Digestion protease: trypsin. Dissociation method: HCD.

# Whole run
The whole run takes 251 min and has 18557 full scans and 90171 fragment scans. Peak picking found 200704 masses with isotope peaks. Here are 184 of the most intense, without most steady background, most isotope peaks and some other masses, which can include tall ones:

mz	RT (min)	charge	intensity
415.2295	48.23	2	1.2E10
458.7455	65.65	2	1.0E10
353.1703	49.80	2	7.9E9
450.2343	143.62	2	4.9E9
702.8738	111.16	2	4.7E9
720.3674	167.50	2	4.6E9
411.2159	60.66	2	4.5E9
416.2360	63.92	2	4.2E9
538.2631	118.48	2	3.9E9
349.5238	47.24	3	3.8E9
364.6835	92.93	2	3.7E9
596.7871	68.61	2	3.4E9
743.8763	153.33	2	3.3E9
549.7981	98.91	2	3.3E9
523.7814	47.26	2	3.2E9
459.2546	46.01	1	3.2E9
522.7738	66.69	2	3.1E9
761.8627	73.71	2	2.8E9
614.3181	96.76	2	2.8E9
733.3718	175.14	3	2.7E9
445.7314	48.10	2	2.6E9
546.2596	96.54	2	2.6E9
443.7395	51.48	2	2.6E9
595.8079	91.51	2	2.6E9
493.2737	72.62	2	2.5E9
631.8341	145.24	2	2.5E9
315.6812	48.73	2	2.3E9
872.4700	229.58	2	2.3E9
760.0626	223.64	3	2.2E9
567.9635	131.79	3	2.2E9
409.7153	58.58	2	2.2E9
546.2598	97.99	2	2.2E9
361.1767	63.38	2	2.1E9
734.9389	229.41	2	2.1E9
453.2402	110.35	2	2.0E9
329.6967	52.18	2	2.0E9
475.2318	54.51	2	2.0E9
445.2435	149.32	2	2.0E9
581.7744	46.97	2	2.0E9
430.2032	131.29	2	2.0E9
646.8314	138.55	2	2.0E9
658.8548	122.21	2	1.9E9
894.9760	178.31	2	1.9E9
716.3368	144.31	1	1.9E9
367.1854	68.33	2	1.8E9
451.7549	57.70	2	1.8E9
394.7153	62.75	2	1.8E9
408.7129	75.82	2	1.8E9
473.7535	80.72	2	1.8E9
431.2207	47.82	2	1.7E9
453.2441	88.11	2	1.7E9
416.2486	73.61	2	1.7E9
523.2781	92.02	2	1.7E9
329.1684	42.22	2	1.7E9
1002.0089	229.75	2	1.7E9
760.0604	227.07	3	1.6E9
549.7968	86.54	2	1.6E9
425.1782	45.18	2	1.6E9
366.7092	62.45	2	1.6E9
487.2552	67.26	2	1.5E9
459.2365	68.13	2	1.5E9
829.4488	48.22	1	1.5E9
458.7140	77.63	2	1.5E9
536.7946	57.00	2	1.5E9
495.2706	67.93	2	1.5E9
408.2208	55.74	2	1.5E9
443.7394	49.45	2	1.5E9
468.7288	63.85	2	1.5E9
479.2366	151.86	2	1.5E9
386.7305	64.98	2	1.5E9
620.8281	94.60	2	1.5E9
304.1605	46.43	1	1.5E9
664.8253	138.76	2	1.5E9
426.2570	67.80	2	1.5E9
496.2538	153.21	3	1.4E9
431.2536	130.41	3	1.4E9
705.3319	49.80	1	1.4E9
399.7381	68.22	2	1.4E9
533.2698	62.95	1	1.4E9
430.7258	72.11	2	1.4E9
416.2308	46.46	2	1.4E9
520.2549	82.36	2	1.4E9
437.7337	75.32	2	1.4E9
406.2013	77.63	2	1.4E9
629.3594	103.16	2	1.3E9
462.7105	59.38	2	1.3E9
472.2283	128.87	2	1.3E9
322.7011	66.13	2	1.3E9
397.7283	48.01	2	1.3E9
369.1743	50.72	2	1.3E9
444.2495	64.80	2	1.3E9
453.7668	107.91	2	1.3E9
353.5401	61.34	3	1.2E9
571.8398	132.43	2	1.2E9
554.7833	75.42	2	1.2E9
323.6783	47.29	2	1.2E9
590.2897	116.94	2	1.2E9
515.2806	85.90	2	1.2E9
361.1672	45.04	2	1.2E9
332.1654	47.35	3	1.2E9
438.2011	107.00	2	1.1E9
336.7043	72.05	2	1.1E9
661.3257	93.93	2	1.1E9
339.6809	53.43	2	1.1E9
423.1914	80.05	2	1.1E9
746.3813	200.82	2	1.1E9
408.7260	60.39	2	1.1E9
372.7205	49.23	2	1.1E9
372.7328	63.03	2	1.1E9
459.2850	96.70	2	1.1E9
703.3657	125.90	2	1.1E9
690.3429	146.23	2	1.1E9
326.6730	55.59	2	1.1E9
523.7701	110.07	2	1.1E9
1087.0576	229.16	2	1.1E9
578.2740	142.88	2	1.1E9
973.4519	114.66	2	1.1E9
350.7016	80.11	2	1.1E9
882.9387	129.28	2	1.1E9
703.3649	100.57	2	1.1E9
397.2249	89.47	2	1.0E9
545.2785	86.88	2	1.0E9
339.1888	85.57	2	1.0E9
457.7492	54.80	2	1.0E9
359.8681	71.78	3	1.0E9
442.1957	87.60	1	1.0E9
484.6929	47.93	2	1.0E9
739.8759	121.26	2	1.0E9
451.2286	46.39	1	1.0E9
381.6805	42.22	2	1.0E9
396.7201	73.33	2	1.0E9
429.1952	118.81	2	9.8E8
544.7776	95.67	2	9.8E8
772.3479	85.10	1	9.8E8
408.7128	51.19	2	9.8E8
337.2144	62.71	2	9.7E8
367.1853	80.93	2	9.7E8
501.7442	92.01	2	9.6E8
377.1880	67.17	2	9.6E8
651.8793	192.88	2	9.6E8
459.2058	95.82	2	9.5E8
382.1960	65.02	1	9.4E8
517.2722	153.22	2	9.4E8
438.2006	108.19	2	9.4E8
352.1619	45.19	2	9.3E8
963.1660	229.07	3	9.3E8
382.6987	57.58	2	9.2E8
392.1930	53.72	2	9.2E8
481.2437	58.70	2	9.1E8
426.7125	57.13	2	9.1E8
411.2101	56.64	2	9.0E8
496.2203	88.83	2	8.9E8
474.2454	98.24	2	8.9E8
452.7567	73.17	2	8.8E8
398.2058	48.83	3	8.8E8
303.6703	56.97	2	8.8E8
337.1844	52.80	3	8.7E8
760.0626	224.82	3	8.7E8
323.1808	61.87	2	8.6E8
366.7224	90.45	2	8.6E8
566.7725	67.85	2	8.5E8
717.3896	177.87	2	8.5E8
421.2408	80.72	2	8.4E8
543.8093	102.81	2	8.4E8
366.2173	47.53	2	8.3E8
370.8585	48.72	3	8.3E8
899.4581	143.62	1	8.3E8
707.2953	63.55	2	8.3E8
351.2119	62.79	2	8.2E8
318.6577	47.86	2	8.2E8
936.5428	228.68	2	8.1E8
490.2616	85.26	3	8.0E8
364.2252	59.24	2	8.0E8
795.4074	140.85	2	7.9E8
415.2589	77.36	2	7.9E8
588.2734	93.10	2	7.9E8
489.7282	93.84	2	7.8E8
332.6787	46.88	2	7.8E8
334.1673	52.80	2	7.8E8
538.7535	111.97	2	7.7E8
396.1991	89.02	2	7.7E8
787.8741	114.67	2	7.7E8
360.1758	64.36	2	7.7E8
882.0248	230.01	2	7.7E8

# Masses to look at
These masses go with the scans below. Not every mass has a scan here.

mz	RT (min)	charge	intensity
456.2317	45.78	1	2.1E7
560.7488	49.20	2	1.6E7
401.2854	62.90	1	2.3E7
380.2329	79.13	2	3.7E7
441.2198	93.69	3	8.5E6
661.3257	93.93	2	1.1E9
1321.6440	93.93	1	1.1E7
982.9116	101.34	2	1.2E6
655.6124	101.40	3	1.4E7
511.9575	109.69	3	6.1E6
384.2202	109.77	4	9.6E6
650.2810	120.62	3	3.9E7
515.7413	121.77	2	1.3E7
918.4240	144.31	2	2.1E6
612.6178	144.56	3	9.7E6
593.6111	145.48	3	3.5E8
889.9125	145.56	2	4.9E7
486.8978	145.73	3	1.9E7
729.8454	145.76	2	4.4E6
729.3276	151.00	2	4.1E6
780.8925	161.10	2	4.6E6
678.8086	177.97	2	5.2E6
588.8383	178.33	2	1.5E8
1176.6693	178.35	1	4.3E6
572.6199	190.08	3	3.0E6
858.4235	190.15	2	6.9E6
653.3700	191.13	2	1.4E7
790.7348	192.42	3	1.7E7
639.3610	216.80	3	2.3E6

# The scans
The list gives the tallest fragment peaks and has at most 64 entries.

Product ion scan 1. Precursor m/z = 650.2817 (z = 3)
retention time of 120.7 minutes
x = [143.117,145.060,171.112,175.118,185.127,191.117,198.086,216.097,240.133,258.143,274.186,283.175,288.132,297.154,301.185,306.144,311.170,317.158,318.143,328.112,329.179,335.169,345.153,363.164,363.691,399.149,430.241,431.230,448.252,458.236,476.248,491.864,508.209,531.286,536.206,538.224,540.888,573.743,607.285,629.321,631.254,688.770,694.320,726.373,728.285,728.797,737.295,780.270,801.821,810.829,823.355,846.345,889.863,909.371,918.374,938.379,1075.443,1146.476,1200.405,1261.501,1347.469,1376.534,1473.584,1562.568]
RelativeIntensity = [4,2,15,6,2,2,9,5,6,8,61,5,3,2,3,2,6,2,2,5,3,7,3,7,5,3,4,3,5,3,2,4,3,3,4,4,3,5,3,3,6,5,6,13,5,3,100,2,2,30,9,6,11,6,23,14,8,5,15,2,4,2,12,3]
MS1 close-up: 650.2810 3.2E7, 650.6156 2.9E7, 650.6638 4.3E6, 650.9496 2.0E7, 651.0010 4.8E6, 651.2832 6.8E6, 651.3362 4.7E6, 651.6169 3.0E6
Likeliest peptide: IGSAFPDDGHDETSMDVR 98%
Ions assigned: 143.117 [a(2)], 145.060 [GS internal], 171.112 [b(2)], 175.118 [y(1)], 198.086 [GSA-H2O internal], 216.097 [GSA internal], 240.133 [b(3)-H2O], 258.143 [b(3)], 274.186 [y(2)], 288.132 [SAF-H2O internal], 301.185 [a(4)], 306.144 [SAF internal], 311.170 [b(4)-H2O], 328.112 [PDD internal], 329.179 [b(4)], 363.164 [GSAF internal], 448.252 [a(5)], 458.236 [b(5)-H2O], 476.248 [b(5)], 573.743 [y(10)++], 607.285 [y(5)], 631.254 [y(11)++], 688.770 [y(12)++], 728.285 [y(13)-H2O++], 737.295 [y(13)++], 801.821 [y(14)-H2O++], 810.829 [y(14)++], 846.345 [y(15)++], 889.863 [y(16)++], 909.371 [y(17)-H2O++], 918.374 [y(17)++], 1146.476 [y(10)], 1261.501 [y(11)], 1376.534 [y(12)], 1473.584 [y(13)]

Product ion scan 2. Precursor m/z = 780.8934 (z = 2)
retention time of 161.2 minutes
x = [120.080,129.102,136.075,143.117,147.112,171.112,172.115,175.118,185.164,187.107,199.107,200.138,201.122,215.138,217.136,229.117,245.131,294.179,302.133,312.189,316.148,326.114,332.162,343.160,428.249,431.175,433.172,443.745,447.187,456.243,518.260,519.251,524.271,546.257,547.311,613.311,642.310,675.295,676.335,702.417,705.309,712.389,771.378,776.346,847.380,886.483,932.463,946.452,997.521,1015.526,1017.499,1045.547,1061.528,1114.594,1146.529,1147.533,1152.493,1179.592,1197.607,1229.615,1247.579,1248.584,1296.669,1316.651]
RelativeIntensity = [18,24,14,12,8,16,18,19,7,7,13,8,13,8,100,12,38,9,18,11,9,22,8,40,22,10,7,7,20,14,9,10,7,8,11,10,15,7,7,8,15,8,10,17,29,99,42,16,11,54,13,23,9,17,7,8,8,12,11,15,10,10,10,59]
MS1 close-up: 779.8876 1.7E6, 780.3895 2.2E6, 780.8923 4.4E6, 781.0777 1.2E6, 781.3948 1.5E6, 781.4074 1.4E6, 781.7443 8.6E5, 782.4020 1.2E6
Likeliest peptide: MLSDVEPLEAESLK 99%
Ions assigned: 129.102 [y(1)-H2O], 147.112 [y(1)], 201.122 [LS internal], 217.136 [a(2)], 229.117 [VE internal], 245.131 [b(2)], 302.133 [SDV internal], 316.148 [LSD internal], 332.162 [b(3)], 431.175 [SDVE internal], 443.745 [y(8)++], 447.187 [b(4)], 518.260 [a(5)], 546.257 [b(5)], 547.311 [y(5)], 675.295 [b(6)], 886.483 [y(8)], 997.521 [y(9)-H2O], 1015.526 [y(9)], 1114.594 [y(10)], 1229.615 [y(11)], 1316.651 [y(12)]

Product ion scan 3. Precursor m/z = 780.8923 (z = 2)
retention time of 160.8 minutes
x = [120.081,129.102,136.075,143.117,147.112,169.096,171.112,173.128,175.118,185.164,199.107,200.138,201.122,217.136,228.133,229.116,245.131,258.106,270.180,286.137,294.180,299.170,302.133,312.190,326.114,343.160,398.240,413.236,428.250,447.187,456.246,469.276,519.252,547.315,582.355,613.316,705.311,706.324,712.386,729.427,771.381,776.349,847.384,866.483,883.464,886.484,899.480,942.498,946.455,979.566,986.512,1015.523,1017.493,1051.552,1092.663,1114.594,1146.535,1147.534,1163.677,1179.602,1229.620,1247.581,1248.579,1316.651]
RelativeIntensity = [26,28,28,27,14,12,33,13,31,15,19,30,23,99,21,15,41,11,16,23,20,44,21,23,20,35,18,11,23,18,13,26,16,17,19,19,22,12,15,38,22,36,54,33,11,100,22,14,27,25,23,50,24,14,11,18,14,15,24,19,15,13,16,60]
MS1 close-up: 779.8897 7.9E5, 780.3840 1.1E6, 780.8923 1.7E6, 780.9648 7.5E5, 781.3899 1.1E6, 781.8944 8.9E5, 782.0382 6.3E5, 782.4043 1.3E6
The same precursor as scan 2 and at about the same time. Shared peaks include scan 2's b(2), b(4), y(1), y(8), y(9), y(10), y(11) and y(12).
Likeliest peptide: MLSDVEPLEAESLK 99%
Ions assigned: 129.102 [y(1)-H2O], 147.112 [y(1)], 217.136 [a(2)], 245.131 [b(2)], 302.133 [SDV internal], 447.187 [b(4)], 886.484 [y(8)], 1015.523 [y(9)], 1114.594 [y(10)], 1229.620 [y(11)], 1316.651 [y(12)]

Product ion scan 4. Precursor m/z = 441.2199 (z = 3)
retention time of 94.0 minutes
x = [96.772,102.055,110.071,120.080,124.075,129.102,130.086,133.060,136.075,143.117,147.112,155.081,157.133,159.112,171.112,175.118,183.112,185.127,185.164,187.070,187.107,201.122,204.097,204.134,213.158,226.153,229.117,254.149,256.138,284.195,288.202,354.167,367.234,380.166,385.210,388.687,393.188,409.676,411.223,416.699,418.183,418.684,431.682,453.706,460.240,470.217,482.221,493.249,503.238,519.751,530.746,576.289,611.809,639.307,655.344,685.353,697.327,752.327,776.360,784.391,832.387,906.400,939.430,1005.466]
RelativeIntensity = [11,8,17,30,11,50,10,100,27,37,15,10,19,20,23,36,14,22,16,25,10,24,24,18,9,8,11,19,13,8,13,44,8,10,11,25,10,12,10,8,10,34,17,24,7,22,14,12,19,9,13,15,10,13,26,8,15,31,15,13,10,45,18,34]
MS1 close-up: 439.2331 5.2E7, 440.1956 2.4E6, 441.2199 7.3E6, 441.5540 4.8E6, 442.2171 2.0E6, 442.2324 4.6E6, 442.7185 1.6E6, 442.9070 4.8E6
Likeliest peptide: ANHGISGDPGVIAN 99%
Ions assigned: 110.071 [immonium H], 133.060 [y(1)], 187.070 [y(2)-NH3], 204.097 [y(2)], 254.149 [PGV internal], 284.195 [VIA internal], 367.234 [PGVI internal], 380.166 [b(4)], 453.706 [b(10)++], 493.249 [b(5)], 503.238 [b(11)++], 685.353 [y(7)], 752.327 [b(8)], 906.400 [b(10)], 1005.466 [b(11)]

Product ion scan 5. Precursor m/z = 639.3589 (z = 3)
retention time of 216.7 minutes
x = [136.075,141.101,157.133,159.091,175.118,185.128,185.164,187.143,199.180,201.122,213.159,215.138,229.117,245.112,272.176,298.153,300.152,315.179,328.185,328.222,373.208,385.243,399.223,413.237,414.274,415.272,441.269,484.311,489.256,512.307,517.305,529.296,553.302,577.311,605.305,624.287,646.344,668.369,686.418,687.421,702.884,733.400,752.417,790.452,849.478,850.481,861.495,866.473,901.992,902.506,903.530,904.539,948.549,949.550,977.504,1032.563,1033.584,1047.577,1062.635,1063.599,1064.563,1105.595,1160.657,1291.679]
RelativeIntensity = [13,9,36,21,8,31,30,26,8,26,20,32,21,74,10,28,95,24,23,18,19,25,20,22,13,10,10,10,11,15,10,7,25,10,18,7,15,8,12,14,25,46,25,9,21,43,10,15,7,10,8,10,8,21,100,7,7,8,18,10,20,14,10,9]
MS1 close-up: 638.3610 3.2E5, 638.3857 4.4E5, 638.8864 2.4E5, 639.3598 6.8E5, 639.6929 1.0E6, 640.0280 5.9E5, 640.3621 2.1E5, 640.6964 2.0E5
Likeliest peptide: LADLVLWKPGFFGVKPE 99%
Ions assigned: 157.133 [a(2)], 159.091 [immonium W], 185.128 [b(2)], 185.164 [LV-CO internal], 201.122 [DL-CO internal], 213.159 [LV internal], 229.117 [DL internal], 245.112 [y(2)], 300.152 [b(3)], 315.179 [WK internal], 328.185 [DLV internal], 373.208 [y(3)], 385.243 [a(4)], 399.223 [ADLV internal], 413.237 [b(4)], 441.269 [DLVL internal], 484.311 [a(5)], 489.256 [y(9)++], 512.307 [b(5)], 529.296 [y(5)], 553.302 [y(10)++], 605.305 [PGFFGV internal], 646.344 [y(11)++], 702.884 [y(12)++], 752.417 [y(13)++], 866.473 [y(15)++], 901.992 [y(16)++], 977.504 [y(9)], 1105.595 [y(10)], 1291.679 [y(11)]

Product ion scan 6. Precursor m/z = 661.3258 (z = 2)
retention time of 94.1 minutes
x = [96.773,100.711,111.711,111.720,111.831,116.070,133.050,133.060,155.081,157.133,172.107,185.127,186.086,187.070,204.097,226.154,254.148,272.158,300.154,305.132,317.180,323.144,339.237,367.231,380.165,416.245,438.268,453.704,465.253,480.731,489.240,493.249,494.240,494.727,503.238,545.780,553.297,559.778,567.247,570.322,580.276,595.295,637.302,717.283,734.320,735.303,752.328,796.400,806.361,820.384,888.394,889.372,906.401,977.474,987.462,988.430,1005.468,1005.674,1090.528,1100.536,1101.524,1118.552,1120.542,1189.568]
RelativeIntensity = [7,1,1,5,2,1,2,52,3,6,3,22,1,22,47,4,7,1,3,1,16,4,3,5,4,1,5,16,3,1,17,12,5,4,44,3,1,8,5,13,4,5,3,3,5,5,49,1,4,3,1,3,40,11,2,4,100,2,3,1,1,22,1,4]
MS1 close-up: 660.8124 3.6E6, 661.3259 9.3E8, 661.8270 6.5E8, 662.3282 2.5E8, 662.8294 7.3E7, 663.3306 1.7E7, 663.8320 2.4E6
Same neutral mass as scan 4, in a different charge state and at about the same time. Recurring here: scan 4's b(5), b(8), b(10), b(10)++, b(11), b(11)++, y(1) and y(2).
Likeliest peptide: ANHGISGDPGVIAN 99%
Ions assigned: 133.060 [y(1)], 155.081 [PG internal], 157.133 [IA-CO internal], 185.127 [IA internal], 186.086 [b(2)], 187.070 [y(2)-NH3], 204.097 [y(2)], 254.148 [PGV internal], 300.154 [y(3)-NH3], 305.132 [b(3)-H2O], 317.180 [y(3)], 323.144 [b(3)], 367.231 [PGVI internal], 380.165 [b(4)], 416.245 [y(4)], 438.268 [PGVIA internal], 453.704 [b(10)++], 465.253 [a(5)], 493.249 [b(5)], 494.727 [b(11)-NH3++], 503.238 [b(11)++], 553.297 [y(6)-NH3], 559.778 [b(12)++], 570.322 [y(6)], 580.276 [b(6)], 595.295 [b(13)++], 637.302 [b(7)], 734.320 [b(8)-H2O], 735.303 [b(8)-NH3], 752.328 [b(8)], 888.394 [b(10)-H2O], 889.372 [b(10)-NH3], 906.401 [b(10)], 977.474 [a(11)], 987.462 [b(11)-H2O], 1005.468 [b(11)], 1100.536 [b(12)-H2O], 1101.524 [b(12)-NH3], 1118.552 [b(12)]

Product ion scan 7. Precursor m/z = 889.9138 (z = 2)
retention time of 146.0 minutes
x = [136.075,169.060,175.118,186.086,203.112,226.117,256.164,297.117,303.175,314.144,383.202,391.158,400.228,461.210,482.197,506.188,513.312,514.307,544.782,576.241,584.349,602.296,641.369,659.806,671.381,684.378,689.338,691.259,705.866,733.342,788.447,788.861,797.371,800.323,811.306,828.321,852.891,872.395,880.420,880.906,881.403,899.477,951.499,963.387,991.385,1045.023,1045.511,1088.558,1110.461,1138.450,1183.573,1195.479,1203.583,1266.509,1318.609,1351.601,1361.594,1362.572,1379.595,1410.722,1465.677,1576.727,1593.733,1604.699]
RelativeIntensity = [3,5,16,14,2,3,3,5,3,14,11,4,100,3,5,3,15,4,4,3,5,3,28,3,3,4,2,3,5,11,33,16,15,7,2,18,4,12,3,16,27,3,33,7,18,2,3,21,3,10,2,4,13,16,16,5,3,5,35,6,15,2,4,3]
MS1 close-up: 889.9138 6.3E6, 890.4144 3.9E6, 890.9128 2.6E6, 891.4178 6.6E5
Likeliest peptide: GQQFDDHYFGAIPQR 99%
Ions assigned: 136.075 [immonium Y], 169.060 [b(2)-NH3], 175.118 [y(1)], 186.086 [b(2)], 226.117 [PQ internal], 297.117 [b(3)-NH3], 303.175 [y(2)], 314.144 [b(3)], 383.202 [y(3)-NH3], 391.158 [QFD internal], 400.228 [y(3)], 461.210 [b(4)], 506.188 [QFDD internal], 513.312 [y(4)], 544.782 [y(9)++], 576.241 [b(5)], 584.349 [y(5)], 602.296 [y(10)++], 641.369 [y(6)], 659.806 [y(11)++], 691.259 [b(6)], 733.342 [y(12)++], 788.861 [y(13)-NH3++], 797.371 [y(13)++], 800.323 [a(7)], 828.321 [b(7)], 852.891 [y(14)-NH3++], 880.906 [prec-H2O++], 881.403 [prec-NH3++], 951.499 [y(8)], 963.387 [a(8)], 991.385 [b(8)], 1088.558 [y(9)], 1110.461 [a(9)], 1138.450 [b(9)], 1195.479 [b(10)], 1203.583 [y(10)], 1266.509 [b(11)], 1318.609 [y(11)], 1351.601 [a(12)], 1361.594 [b(12)-H2O], 1362.572 [b(12)-NH3], 1379.595 [b(12)], 1465.677 [y(12)], 1593.733 [y(13)], 1604.699 [b(14)]

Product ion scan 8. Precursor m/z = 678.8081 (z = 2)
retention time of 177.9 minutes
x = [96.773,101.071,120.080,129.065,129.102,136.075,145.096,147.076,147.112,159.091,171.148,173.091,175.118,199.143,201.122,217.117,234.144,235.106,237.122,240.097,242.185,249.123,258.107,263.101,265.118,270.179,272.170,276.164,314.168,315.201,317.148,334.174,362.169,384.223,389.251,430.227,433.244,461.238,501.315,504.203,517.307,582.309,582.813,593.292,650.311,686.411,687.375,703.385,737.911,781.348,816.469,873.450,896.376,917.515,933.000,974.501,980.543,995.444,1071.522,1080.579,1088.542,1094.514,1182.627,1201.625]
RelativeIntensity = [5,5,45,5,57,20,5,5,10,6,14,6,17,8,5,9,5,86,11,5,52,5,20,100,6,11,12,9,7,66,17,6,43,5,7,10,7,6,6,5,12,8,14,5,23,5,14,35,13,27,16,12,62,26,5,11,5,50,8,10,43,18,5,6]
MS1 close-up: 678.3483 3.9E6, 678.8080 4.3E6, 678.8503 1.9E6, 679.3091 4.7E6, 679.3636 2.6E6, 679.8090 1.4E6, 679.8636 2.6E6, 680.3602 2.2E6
Likeliest peptide: N(deam)FVVDMGFDPSK 98%
Ions assigned: 120.080 [immonium F], 129.102 [y(1)-H2O], 147.112 [y(1)], 171.148 [VV-CO internal], 199.143 [VV internal], 217.117 [y(2)-NH3], 234.144 [y(2)], 235.106 [a(2)], 263.101 [b(2)], 314.168 [y(3)-NH3], 317.148 [y(6)-NH3++], 334.174 [a(3)], 362.169 [b(3)], 433.244 [a(4)], 461.238 [b(4)], 593.292 [y(5)], 650.311 [y(6)], 781.348 [y(7)], 896.376 [y(8)], 995.444 [y(9)], 1094.514 [y(10)]

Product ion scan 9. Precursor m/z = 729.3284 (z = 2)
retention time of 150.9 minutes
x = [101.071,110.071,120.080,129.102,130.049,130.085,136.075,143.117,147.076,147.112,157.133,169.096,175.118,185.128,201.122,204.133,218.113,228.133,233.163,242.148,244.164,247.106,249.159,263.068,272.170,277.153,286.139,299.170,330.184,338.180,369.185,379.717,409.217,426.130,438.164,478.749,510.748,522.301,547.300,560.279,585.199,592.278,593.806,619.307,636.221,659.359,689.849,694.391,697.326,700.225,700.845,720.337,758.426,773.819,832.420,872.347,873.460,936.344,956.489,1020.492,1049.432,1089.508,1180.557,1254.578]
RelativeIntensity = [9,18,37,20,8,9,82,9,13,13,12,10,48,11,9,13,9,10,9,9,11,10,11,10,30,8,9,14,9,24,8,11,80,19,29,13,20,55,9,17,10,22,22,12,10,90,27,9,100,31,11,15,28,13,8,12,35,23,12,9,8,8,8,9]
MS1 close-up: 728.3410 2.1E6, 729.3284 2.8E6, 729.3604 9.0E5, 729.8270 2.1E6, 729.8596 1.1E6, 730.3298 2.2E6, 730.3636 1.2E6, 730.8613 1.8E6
Likeliest peptide: (pyro)-QYYM(ox)DVHIAYR 99%
Ions assigned: 101.071 [immonium Q], 110.071 [immonium H], 136.075 [immonium Y], 157.133 [IA-CO internal], 175.118 [y(1)], 185.128 [IA internal], 247.106 [a(2)], 263.068 [M(ox)D internal], 330.184 [y(5)++], 338.180 [y(2)], 379.717 [y(6)++], 409.217 [y(3)], 426.130 [YM(ox)D internal], 438.164 [b(3)], 478.749 [y(8)-CH4SO++], 510.748 [y(8)++], 522.301 [y(4)], 560.279 [y(9)-CH4SO++], 585.199 [b(4)], 592.278 [y(9)++], 659.359 [y(5)], 697.326 [prec-CH4SO++], 700.225 [b(5)], 758.426 [y(6)], 873.460 [y(7)], 936.344 [b(7)], 956.489 [y(8)-CH4SO], 1020.492 [y(8)], 1049.432 [b(8)]

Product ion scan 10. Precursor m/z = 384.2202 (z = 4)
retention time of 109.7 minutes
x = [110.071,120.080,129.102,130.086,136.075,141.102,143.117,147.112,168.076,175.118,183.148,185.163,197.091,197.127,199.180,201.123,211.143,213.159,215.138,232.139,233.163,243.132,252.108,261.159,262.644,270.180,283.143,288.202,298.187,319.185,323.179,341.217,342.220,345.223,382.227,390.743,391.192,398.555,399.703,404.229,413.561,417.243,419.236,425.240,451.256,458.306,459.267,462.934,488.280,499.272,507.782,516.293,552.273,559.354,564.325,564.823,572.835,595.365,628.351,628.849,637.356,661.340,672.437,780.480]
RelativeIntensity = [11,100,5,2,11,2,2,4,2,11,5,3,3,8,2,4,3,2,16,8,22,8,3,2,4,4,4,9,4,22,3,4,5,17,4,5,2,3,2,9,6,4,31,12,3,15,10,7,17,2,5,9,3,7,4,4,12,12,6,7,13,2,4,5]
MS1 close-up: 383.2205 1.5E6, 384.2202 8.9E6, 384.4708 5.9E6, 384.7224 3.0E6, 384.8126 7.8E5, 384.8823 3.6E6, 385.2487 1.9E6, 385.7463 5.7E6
Likeliest peptide: FIELNHK(cam)HLLGR 90%
Ions assigned: 110.071 [immonium H], 120.080 [immonium F], 175.118 [y(1)], 215.138 [IE-CO internal], 232.139 [y(2)], 233.163 [a(2)], 243.132 [IE internal], 252.108 [NH internal], 261.159 [b(2)], 298.187 [y(5)++], 323.179 [HK(cam) internal], 345.223 [y(3)], 382.227 [y(9)+++], 390.743 [y(6)++], 425.240 [y(10)+++], 458.306 [y(4)], 462.934 [y(11)+++], 507.782 [y(8)-NH3++], 516.293 [y(8)++], 564.325 [y(9)-NH3++], 564.823 [y(9)-NH3++ M+1], 572.835 [y(9)++], 595.365 [y(5)], 628.351 [y(10)-H2O++], 628.849 [y(10)-NH3++], 637.356 [y(10)++], 780.480 [y(6)]

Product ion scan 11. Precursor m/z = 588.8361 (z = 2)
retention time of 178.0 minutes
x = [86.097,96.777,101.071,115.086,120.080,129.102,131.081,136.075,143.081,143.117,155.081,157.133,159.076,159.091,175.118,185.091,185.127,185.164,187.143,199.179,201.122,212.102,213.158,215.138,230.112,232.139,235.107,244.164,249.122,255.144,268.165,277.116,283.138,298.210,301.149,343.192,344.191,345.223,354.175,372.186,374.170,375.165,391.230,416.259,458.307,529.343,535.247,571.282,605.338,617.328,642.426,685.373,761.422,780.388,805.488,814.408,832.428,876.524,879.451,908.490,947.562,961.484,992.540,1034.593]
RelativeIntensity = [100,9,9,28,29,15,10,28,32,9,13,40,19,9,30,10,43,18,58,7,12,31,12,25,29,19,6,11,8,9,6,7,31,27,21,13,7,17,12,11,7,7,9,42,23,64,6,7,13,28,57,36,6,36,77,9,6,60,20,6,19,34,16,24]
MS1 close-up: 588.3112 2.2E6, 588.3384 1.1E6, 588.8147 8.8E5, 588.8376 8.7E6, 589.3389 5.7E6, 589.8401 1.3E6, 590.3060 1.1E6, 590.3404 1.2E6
Likeliest peptide: AASAAYLALLGR 99%
Ions assigned: 86.097 [immonium L/I], 115.086 [a(2)], 131.081 [AS-CO internal], 136.075 [immonium Y], 143.081 [b(2)], 157.133 [LA-CO internal], 159.076 [AS internal], 175.118 [y(1)], 185.127 [LA internal], 212.102 [b(3)-H2O], 230.112 [b(3)], 232.139 [y(2)], 235.107 [AY internal], 283.138 [b(4)-H2O], 298.210 [LAL internal], 301.149 [b(4)], 344.191 [a(5)], 345.223 [y(3)], 354.175 [b(5)-H2O], 372.186 [b(5)], 458.307 [y(4)], 529.343 [y(5)], 535.247 [b(6)], 642.426 [y(6)], 805.488 [y(7)], 876.524 [y(8)], 947.562 [y(9)], 1034.593 [y(10)]

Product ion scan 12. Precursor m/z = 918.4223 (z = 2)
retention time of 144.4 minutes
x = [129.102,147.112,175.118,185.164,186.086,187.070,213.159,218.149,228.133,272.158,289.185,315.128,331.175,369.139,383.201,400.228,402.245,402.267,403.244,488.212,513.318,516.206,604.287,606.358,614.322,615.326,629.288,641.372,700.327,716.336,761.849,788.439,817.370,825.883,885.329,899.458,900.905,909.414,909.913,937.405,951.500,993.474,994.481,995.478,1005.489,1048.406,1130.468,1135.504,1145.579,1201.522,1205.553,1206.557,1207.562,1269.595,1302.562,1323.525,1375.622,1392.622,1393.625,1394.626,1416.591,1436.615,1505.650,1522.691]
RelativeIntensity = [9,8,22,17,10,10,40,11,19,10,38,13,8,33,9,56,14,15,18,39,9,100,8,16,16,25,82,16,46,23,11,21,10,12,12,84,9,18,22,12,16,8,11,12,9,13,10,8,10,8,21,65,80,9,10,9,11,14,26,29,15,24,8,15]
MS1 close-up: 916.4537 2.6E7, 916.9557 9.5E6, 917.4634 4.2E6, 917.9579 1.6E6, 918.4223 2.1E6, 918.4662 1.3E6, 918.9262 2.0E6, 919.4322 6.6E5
Compared with scan 7, this peptide measures about 57.02 Da heavier. The peaks in common include that scan's b(2), y(1), y(3), y(6) and y(8). Shifted by that mass: scan 7's b(8) to 1048.406, b(11) to 1323.525, b(12) to 1436.615, y(9) to 1145.579, y(11) to 1375.622.
Likeliest peptide: GQQFDDH(cam)YFGAIPQR 75%
Ions assigned: 175.118 [y(1)], 186.086 [b(2)], 383.201 [y(3)-NH3], 400.228 [y(3)], 641.372 [y(6)], 761.849 [y(12)++], 788.439 [y(7)], 817.370 [y(13)-NH3++], 825.883 [y(13)++], 909.414 [prec-H2O++], 909.913 [prec-NH3++], 951.500 [y(8)], 1048.406 [b(8)], 1145.579 [y(9)], 1323.525 [b(11)], 1375.622 [y(11)], 1436.615 [b(12)], 1522.691 [y(12)]

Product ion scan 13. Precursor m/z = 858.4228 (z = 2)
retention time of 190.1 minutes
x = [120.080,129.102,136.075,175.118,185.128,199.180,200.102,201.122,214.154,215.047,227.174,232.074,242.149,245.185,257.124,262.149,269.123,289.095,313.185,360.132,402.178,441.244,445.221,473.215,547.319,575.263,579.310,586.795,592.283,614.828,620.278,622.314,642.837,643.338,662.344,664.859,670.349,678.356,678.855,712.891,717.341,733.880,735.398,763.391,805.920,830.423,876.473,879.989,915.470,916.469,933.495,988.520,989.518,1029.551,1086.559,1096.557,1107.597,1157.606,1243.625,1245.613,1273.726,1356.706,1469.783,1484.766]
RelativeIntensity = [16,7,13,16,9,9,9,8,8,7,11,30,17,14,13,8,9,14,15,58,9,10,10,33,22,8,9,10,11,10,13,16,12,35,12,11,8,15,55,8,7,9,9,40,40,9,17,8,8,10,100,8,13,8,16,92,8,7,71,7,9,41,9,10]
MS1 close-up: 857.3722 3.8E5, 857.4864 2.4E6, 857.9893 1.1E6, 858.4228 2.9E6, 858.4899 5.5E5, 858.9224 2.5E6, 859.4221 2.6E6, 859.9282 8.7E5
Likeliest peptide: AC(cam)QLFYGITDATLSR 99%
Ions assigned: 120.080 [immonium F], 136.075 [immonium Y], 175.118 [y(1)], 201.122 [LS internal], 214.154 [QL-CO internal], 232.074 [b(2)], 242.149 [QL internal], 262.149 [y(2)], 289.095 [C(cam)Q internal], 360.132 [b(3)], 402.178 [C(cam)QL internal], 445.221 [a(4)], 473.215 [b(4)], 547.319 [y(5)], 620.278 [b(5)], 622.314 [y(11)++], 662.344 [y(6)], 670.349 [y(12)-NH3++], 678.855 [y(12)++], 733.880 [y(13)-H2O++], 763.391 [y(7)], 876.473 [y(8)], 916.469 [y(9)-NH3], 933.495 [y(9)], 1096.557 [y(10)], 1243.625 [y(11)], 1356.706 [y(12)], 1484.766 [y(13)]

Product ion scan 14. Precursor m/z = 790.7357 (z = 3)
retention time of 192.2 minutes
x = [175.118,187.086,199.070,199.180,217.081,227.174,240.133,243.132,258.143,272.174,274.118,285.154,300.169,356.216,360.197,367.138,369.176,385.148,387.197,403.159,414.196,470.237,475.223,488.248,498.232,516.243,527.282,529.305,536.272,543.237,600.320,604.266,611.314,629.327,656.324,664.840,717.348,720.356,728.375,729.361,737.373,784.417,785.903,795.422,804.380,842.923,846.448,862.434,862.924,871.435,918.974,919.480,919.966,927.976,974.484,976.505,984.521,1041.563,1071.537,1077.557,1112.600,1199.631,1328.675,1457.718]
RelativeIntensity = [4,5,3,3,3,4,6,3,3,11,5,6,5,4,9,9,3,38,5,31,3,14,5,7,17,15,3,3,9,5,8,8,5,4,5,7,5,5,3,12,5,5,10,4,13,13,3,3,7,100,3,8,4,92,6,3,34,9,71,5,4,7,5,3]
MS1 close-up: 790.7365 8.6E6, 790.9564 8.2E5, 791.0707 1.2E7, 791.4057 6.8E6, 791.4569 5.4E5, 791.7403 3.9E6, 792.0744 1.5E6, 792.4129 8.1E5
Likeliest peptide: ESWILGNLEEKPGLSIEDNAR 99%
Ions assigned: 175.118 [y(1)], 199.070 [b(2)-H2O], 199.180 [IL-CO internal], 217.081 [b(2)], 227.174 [IL internal], 240.133 [EK-H2O internal], 243.132 [LE internal], 258.143 [EK internal], 272.174 [WI-CO internal], 274.118 [SW internal], 285.154 [LGN internal], 300.169 [WI internal], 360.197 [y(3)], 385.148 [b(3)-H2O], 387.197 [SWI internal], 403.159 [b(3)], 414.196 [GNLE internal], 475.223 [y(4)], 488.248 [a(4)], 498.232 [b(4)-H2O], 516.243 [b(4)], 536.272 [y(10)++], 600.320 [y(11)++], 604.266 [y(5)], 611.314 [b(5)-H2O], 629.327 [b(5)], 656.324 [y(12)-NH3++], 664.840 [y(12)++], 717.348 [y(6)], 720.356 [y(13)-H2O++], 729.361 [y(13)++], 785.903 [y(14)++], 804.380 [y(7)], 842.923 [y(15)++], 862.434 [y(16)-H2O++], 862.924 [y(16)-NH3++], 871.435 [y(16)++], 918.974 [y(17)-H2O++], 927.976 [y(17)++], 974.484 [y(9)], 984.521 [y(18)++], 1071.537 [y(10)], 1077.557 [y(19)++], 1199.631 [y(11)], 1328.675 [y(12)], 1457.718 [y(13)]

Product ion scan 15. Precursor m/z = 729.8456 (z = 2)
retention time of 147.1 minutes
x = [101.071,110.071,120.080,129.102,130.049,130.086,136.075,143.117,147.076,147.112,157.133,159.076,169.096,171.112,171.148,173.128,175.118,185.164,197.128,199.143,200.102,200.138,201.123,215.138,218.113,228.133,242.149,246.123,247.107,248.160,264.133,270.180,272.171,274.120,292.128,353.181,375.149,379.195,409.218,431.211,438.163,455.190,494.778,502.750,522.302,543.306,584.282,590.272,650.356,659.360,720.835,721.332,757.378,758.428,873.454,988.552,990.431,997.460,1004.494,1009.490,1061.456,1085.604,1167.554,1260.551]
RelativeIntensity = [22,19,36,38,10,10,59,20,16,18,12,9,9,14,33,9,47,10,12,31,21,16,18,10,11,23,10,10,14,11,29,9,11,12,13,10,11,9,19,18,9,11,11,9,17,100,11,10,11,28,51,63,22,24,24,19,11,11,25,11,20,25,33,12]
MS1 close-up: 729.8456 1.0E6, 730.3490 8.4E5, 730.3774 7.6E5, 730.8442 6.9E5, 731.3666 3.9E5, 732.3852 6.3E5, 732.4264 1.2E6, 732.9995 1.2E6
Relative to scan 9, the neutral mass is about 1.03 Da heavier. Recurring here: scan 9's y(1), y(3), y(4), y(5), y(6) and y(7).
Likeliest peptide: QYYMDVHIAYR 99%
Ions assigned: 101.071 [a(1)], 110.071 [immonium H], 136.075 [immonium Y], 175.118 [y(1)], 264.133 [a(2)], 274.120 [b(2)-H2O], 292.128 [b(2)], 409.218 [y(3)], 438.163 [b(3)-NH3], 455.190 [b(3)], 502.750 [y(8)++], 522.302 [y(4)], 584.282 [y(9)++], 659.360 [y(5)], 720.835 [prec-H2O++], 721.332 [prec-NH3++], 758.428 [y(6)], 873.454 [y(7)], 1004.494 [y(8)], 1167.554 [y(9)]

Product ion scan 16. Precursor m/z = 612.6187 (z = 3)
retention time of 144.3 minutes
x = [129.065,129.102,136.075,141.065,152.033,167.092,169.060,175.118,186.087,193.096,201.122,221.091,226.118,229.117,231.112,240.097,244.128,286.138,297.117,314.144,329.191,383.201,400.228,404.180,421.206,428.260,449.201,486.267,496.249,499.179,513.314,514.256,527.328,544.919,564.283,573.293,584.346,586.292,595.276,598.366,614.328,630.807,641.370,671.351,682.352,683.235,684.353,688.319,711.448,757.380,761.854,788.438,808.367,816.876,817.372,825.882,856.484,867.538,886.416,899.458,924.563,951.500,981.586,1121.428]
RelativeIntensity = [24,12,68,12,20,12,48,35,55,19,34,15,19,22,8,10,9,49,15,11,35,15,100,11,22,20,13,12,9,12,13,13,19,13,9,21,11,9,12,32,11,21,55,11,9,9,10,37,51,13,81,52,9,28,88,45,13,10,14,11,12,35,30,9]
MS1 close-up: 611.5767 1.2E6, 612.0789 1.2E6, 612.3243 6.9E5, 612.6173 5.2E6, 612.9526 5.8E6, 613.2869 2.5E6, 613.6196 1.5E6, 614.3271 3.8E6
Relative to scan 7, the neutral mass is about 57.02 Da heavier. The peaks in common include scan 7's b(2), b(3), y(1), y(3), y(4), y(5), y(6) and y(8). Shifted by that mass, divided by the ion's charge: that scan's y(9)++ to 573.293, y(10)++ to 630.807, y(11)++ to 688.319, y(12)++ to 761.854, y(13)++ to 825.882.
Likeliest peptide: GQQFDDH(cam)YFGAIPQR 90%
Ions assigned: 129.065 [GA internal], 136.075 [immonium Y], 169.060 [b(2)-NH3], 175.118 [y(1)], 186.087 [b(2)], 226.118 [PQ internal], 297.117 [b(3)-NH3], 314.144 [b(3)], 383.201 [y(3)-NH3], 400.228 [y(3)], 513.314 [y(4)], 573.293 [y(9)++], 584.346 [y(5)], 630.807 [y(10)++], 641.370 [y(6)], 688.319 [y(11)++], 761.854 [y(12)++], 788.438 [y(7)], 816.876 [y(13)-H2O++], 817.372 [y(13)-NH3++], 825.882 [y(13)++], 951.500 [y(8)]

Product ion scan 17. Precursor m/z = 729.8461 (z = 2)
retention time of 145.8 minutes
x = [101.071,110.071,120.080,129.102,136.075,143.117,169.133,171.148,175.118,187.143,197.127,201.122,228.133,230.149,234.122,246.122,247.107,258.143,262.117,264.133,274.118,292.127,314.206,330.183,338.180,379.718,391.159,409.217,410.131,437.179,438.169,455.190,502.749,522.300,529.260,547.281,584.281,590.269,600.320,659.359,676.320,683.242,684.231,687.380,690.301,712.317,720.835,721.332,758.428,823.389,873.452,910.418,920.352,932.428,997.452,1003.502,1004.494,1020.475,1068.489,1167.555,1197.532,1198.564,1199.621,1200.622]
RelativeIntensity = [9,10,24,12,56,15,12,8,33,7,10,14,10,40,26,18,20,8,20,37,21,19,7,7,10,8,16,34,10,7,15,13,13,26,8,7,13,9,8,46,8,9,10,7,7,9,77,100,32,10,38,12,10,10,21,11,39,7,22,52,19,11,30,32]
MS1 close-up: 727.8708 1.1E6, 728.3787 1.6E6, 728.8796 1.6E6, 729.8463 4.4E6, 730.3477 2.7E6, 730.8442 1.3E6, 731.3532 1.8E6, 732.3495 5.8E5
The same precursor as scan 15. The peaks in common include that scan's y(4), y(5), y(6), y(7), y(8), y(8)++, y(9) and y(9)++.
Likeliest peptide: QYYMDVHIAYR 99%
Ions assigned: 101.071 [a(1)], 110.071 [immonium H], 136.075 [immonium Y], 175.118 [y(1)], 264.133 [a(2)], 274.118 [b(2)-H2O], 292.127 [b(2)], 330.183 [y(5)++], 338.180 [y(2)], 379.718 [y(6)++], 409.217 [y(3)], 437.179 [b(3)-H2O], 455.190 [b(3)], 502.749 [y(8)++], 522.300 [y(4)], 584.281 [y(9)++], 659.359 [y(5)], 683.242 [b(5)-H2O], 684.231 [b(5)-NH3], 720.835 [prec-H2O++], 721.332 [prec-NH3++], 758.428 [y(6)], 873.452 [y(7)], 920.352 [b(7)-NH3], 1004.494 [y(8)], 1167.555 [y(9)]

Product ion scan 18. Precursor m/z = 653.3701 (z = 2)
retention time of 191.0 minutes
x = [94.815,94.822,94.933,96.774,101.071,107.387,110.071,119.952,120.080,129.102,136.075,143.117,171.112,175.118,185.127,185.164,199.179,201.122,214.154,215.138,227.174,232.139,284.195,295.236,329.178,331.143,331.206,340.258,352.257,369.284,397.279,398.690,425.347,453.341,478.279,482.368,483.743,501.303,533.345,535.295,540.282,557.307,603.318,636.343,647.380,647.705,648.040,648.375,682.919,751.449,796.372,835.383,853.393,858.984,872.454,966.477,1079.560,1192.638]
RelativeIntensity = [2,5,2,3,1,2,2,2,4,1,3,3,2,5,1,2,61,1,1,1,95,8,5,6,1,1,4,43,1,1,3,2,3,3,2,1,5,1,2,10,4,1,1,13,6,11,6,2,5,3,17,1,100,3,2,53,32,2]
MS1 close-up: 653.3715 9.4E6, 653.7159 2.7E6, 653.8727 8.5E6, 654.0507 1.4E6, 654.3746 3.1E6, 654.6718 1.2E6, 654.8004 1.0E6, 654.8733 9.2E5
Likeliest peptide: LLLLGC(cam)TGFVGR 99%
Ions assigned: 120.080 [immonium F], 143.117 [LG-CO internal], 171.112 [LG internal], 175.118 [y(1)], 199.179 [a(2)], 227.174 [b(2)], 232.139 [y(2)], 284.195 [LLG internal], 331.143 [LGC(cam) internal], 331.206 [y(3)], 340.258 [b(3)], 397.279 [LLLG internal], 398.690 [y(7)++], 425.347 [a(4)], 453.341 [b(4)], 478.279 [y(4)], 483.743 [y(9)++], 535.295 [y(5)], 540.282 [y(10)++], 636.343 [y(6)], 796.372 [y(7)], 835.383 [y(8)-H2O], 853.393 [y(8)], 966.477 [y(9)], 1079.560 [y(10)], 1192.638 [y(11)]

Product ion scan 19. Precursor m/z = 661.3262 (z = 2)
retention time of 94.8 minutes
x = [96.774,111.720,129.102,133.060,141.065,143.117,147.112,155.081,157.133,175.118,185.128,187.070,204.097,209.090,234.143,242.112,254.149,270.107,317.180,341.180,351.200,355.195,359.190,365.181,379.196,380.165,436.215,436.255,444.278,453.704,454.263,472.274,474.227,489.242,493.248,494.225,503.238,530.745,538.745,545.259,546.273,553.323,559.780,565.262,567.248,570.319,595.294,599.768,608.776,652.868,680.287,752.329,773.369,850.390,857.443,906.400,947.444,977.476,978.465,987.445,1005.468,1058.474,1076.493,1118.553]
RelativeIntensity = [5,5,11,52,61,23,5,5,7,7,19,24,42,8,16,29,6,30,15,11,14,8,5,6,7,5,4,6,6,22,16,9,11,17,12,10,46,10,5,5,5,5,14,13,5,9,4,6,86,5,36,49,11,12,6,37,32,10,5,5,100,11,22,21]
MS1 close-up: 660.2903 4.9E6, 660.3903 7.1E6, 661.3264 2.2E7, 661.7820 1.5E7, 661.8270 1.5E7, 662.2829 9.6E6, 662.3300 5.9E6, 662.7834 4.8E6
Same neutral mass as scan 4, at another charge. Shared peaks include that scan's b(5), b(8), b(10), b(10)++, b(11), b(11)++, y(1) and y(2).
Likeliest peptide: ANHGISGDPGVIAN 99%
Ions assigned: 133.060 [y(1)], 155.081 [PG internal], 157.133 [IA-CO internal], 185.128 [IA internal], 187.070 [y(2)-NH3], 204.097 [y(2)], 254.149 [PGV internal], 270.107 [GDP internal], 317.180 [y(3)], 380.165 [b(4)], 453.704 [b(10)++], 493.248 [b(5)], 503.238 [b(11)++], 559.780 [b(12)++], 570.319 [y(6)], 595.294 [b(13)++], 752.329 [b(8)], 906.400 [b(10)], 977.476 [a(11)], 1005.468 [b(11)], 1118.553 [b(12)]

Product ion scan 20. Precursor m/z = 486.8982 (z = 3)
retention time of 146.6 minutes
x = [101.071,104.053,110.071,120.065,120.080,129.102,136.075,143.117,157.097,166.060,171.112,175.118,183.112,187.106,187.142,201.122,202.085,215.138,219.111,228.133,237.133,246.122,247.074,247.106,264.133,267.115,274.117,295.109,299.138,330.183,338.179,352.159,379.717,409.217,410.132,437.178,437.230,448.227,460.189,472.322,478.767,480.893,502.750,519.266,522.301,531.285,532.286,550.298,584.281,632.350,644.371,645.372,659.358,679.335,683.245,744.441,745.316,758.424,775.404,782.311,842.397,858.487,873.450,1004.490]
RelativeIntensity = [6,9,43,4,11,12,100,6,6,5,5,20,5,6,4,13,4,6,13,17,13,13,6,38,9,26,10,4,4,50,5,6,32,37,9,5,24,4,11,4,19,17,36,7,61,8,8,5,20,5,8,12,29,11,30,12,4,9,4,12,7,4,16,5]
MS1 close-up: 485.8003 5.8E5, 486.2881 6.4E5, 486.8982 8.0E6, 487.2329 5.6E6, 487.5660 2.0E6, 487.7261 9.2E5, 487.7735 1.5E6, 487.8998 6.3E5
The same neutral mass as scan 15, in a different charge state. The peaks in common include that scan's y(3), y(4), y(5), y(6), y(7), y(8), y(8)++ and y(9)++.
Likeliest peptide: QYYMDVHIAYR 99%
Ions assigned: 101.071 [a(1)], 104.053 [immonium M], 110.071 [immonium H], 136.075 [immonium Y], 175.118 [y(1)], 237.133 [VH internal], 247.074 [MD internal], 264.133 [a(2)], 267.115 [YM-CO internal], 274.117 [b(2)-H2O], 295.109 [YM internal], 330.183 [y(5)++], 338.179 [y(2)], 352.159 [DVH internal], 379.717 [y(6)++], 409.217 [y(3)], 437.178 [b(3)-H2O], 437.230 [y(7)++], 460.189 [b(7)-H2O++], 480.893 [prec-H2O+++], 502.750 [y(8)++], 522.301 [y(4)], 584.281 [y(9)++], 659.358 [y(5)], 683.245 [b(5)-H2O], 758.424 [y(6)], 782.311 [b(6)-H2O], 873.450 [y(7)], 1004.490 [y(8)]

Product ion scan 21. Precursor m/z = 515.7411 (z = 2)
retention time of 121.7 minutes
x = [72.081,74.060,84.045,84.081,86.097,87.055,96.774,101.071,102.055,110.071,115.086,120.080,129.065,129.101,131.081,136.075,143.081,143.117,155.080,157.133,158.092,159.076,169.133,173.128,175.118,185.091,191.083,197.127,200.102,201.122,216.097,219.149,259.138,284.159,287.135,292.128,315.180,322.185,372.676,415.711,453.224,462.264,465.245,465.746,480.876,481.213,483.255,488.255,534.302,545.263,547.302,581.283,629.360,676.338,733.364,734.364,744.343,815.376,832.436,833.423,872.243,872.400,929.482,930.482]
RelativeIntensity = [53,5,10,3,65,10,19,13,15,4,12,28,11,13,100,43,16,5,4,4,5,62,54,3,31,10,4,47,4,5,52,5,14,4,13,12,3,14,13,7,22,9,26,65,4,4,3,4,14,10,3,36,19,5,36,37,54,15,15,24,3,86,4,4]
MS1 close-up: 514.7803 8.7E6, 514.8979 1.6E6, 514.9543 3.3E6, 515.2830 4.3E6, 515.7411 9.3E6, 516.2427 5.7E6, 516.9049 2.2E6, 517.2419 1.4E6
Likeliest peptide: SAGAYQMFR 99%
Ions assigned: 84.045 [immonium Q-NH3], 101.071 [immonium Q], 120.080 [immonium F], 129.065 [AG internal], 131.081 [a(2)], 136.075 [immonium Y], 158.092 [y(1)-NH3], 159.076 [b(2)], 175.118 [y(1)], 200.102 [AGA internal], 216.097 [b(3)], 259.138 [a(4)], 287.135 [b(4)], 292.128 [YQ internal], 322.185 [y(2)], 372.676 [y(5)++], 453.224 [y(3)], 581.283 [y(4)], 744.343 [y(5)], 815.376 [y(6)], 872.400 [y(7)]

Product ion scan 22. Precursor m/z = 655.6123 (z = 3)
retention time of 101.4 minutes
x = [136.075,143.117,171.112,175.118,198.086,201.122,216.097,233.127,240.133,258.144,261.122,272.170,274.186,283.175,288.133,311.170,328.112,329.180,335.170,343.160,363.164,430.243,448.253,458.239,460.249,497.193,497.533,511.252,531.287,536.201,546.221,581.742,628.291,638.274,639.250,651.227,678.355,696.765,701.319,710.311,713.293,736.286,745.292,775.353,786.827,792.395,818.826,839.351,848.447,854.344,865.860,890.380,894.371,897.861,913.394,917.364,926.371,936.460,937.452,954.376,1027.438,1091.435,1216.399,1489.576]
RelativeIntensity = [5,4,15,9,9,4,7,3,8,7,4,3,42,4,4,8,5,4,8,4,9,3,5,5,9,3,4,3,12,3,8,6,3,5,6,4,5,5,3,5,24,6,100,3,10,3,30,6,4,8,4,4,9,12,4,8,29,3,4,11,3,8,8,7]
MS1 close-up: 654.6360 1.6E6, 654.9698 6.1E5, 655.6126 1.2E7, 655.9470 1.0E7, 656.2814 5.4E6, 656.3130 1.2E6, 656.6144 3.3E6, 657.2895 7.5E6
Compared with scan 1, the neutral mass is about 15.99 Da heavier. Recurring here: scan 1's b(2), b(3), b(4), y(1) and y(2). Moved by the same mass, divided by the ion's charge: that scan's y(10)++ to 581.742, y(11)++ to 639.250, y(12)++ to 696.765, y(13) to 1489.576, y(13)++ to 745.292.
Likeliest peptide: IGSAFPDDGHDETSM(ox)DVR 98%
Ions assigned: 143.117 [a(2)], 171.112 [b(2)], 175.118 [y(1)], 198.086 [GSA-H2O internal], 216.097 [GSA internal], 240.133 [b(3)-H2O], 258.144 [b(3)], 274.186 [y(2)], 311.170 [b(4)-H2O], 328.112 [PDD internal], 329.180 [b(4)], 363.164 [GSAF internal], 458.239 [b(5)-H2O], 581.742 [y(10)++], 639.250 [y(11)++], 696.765 [y(12)++], 713.293 [y(13)-CH4SO++], 736.286 [y(13)-H2O++], 745.292 [y(13)++], 786.827 [y(14)-CH4SO++], 818.826 [y(14)++], 854.344 [y(15)++], 865.860 [y(16)-CH4SO++], 894.371 [y(17)-CH4SO++], 897.861 [y(16)++], 917.364 [y(17)-H2O++], 926.371 [y(17)++], 1489.576 [y(13)]

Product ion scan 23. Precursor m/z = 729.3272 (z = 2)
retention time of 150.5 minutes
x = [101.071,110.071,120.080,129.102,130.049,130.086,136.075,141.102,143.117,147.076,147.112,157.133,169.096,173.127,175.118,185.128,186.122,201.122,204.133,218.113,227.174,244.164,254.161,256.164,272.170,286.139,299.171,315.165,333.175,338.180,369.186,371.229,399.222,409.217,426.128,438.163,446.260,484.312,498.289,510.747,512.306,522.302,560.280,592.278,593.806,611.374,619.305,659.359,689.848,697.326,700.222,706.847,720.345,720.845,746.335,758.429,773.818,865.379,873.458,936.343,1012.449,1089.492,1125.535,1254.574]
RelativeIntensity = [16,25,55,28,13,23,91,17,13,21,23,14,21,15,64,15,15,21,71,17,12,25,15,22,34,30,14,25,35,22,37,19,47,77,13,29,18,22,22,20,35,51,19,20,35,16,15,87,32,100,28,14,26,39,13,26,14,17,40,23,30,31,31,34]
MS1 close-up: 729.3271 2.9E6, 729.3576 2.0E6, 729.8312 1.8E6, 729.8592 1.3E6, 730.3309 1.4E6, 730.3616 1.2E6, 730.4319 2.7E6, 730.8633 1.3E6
Same precursor as scan 9 and at about the same time. Shared peaks include that scan's y(2), y(3), y(4), y(5), y(6), y(7), y(8)++ and y(9)++.
Likeliest peptide: (pyro)-QYYM(ox)DVHIAYR 99%
Ions assigned: 101.071 [immonium Q], 110.071 [immonium H], 136.075 [immonium Y], 175.118 [y(1)], 338.180 [y(2)], 409.217 [y(3)], 426.128 [YM(ox)D internal], 438.163 [b(3)], 510.747 [y(8)++], 522.302 [y(4)], 560.280 [y(9)-CH4SO++], 592.278 [y(9)++], 659.359 [y(5)], 697.326 [prec-CH4SO++], 700.222 [b(5)], 758.429 [y(6)], 873.458 [y(7)], 936.343 [b(7)]

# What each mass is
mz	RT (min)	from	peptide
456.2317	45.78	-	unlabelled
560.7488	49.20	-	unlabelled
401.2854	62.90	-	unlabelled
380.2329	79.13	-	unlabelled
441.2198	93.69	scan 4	ANHGISGDPGVIAN
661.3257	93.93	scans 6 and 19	ANHGISGDPGVIAN
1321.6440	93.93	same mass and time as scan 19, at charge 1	ANHGISGDPGVIAN
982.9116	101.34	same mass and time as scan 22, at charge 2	IGSAFPDDGHDETSM(ox)DVR
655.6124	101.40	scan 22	IGSAFPDDGHDETSM(ox)DVR
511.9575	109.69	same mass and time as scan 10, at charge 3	FIELNHK(cam)HLLGR
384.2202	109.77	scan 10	FIELNHK(cam)HLLGR
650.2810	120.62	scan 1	IGSAFPDDGHDETSMDVR
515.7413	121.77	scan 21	SAGAYQMFR
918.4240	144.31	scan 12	GQQFDDH(cam)YFGAIPQR (uncertain)
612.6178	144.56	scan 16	GQQFDDH(cam)YFGAIPQR
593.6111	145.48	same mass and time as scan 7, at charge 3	GQQFDDHYFGAIPQR
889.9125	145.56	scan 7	GQQFDDHYFGAIPQR
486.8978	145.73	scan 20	QYYMDVHIAYR
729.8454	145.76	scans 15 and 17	QYYMDVHIAYR
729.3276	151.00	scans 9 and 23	(pyro)-QYYM(ox)DVHIAYR
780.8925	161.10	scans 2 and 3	MLSDVEPLEAESLK
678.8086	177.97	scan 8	N(deam)FVVDMGFDPSK
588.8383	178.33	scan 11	AASAAYLALLGR
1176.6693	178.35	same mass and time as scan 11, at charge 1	AASAAYLALLGR
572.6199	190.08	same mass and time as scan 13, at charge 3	AC(cam)QLFYGITDATLSR
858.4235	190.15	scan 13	AC(cam)QLFYGITDATLSR
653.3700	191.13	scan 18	LLLLGC(cam)TGFVGR
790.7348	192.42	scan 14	ESWILGNLEEKPGLSIEDNAR
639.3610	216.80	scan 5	LADLVLWKPGFFGVKPE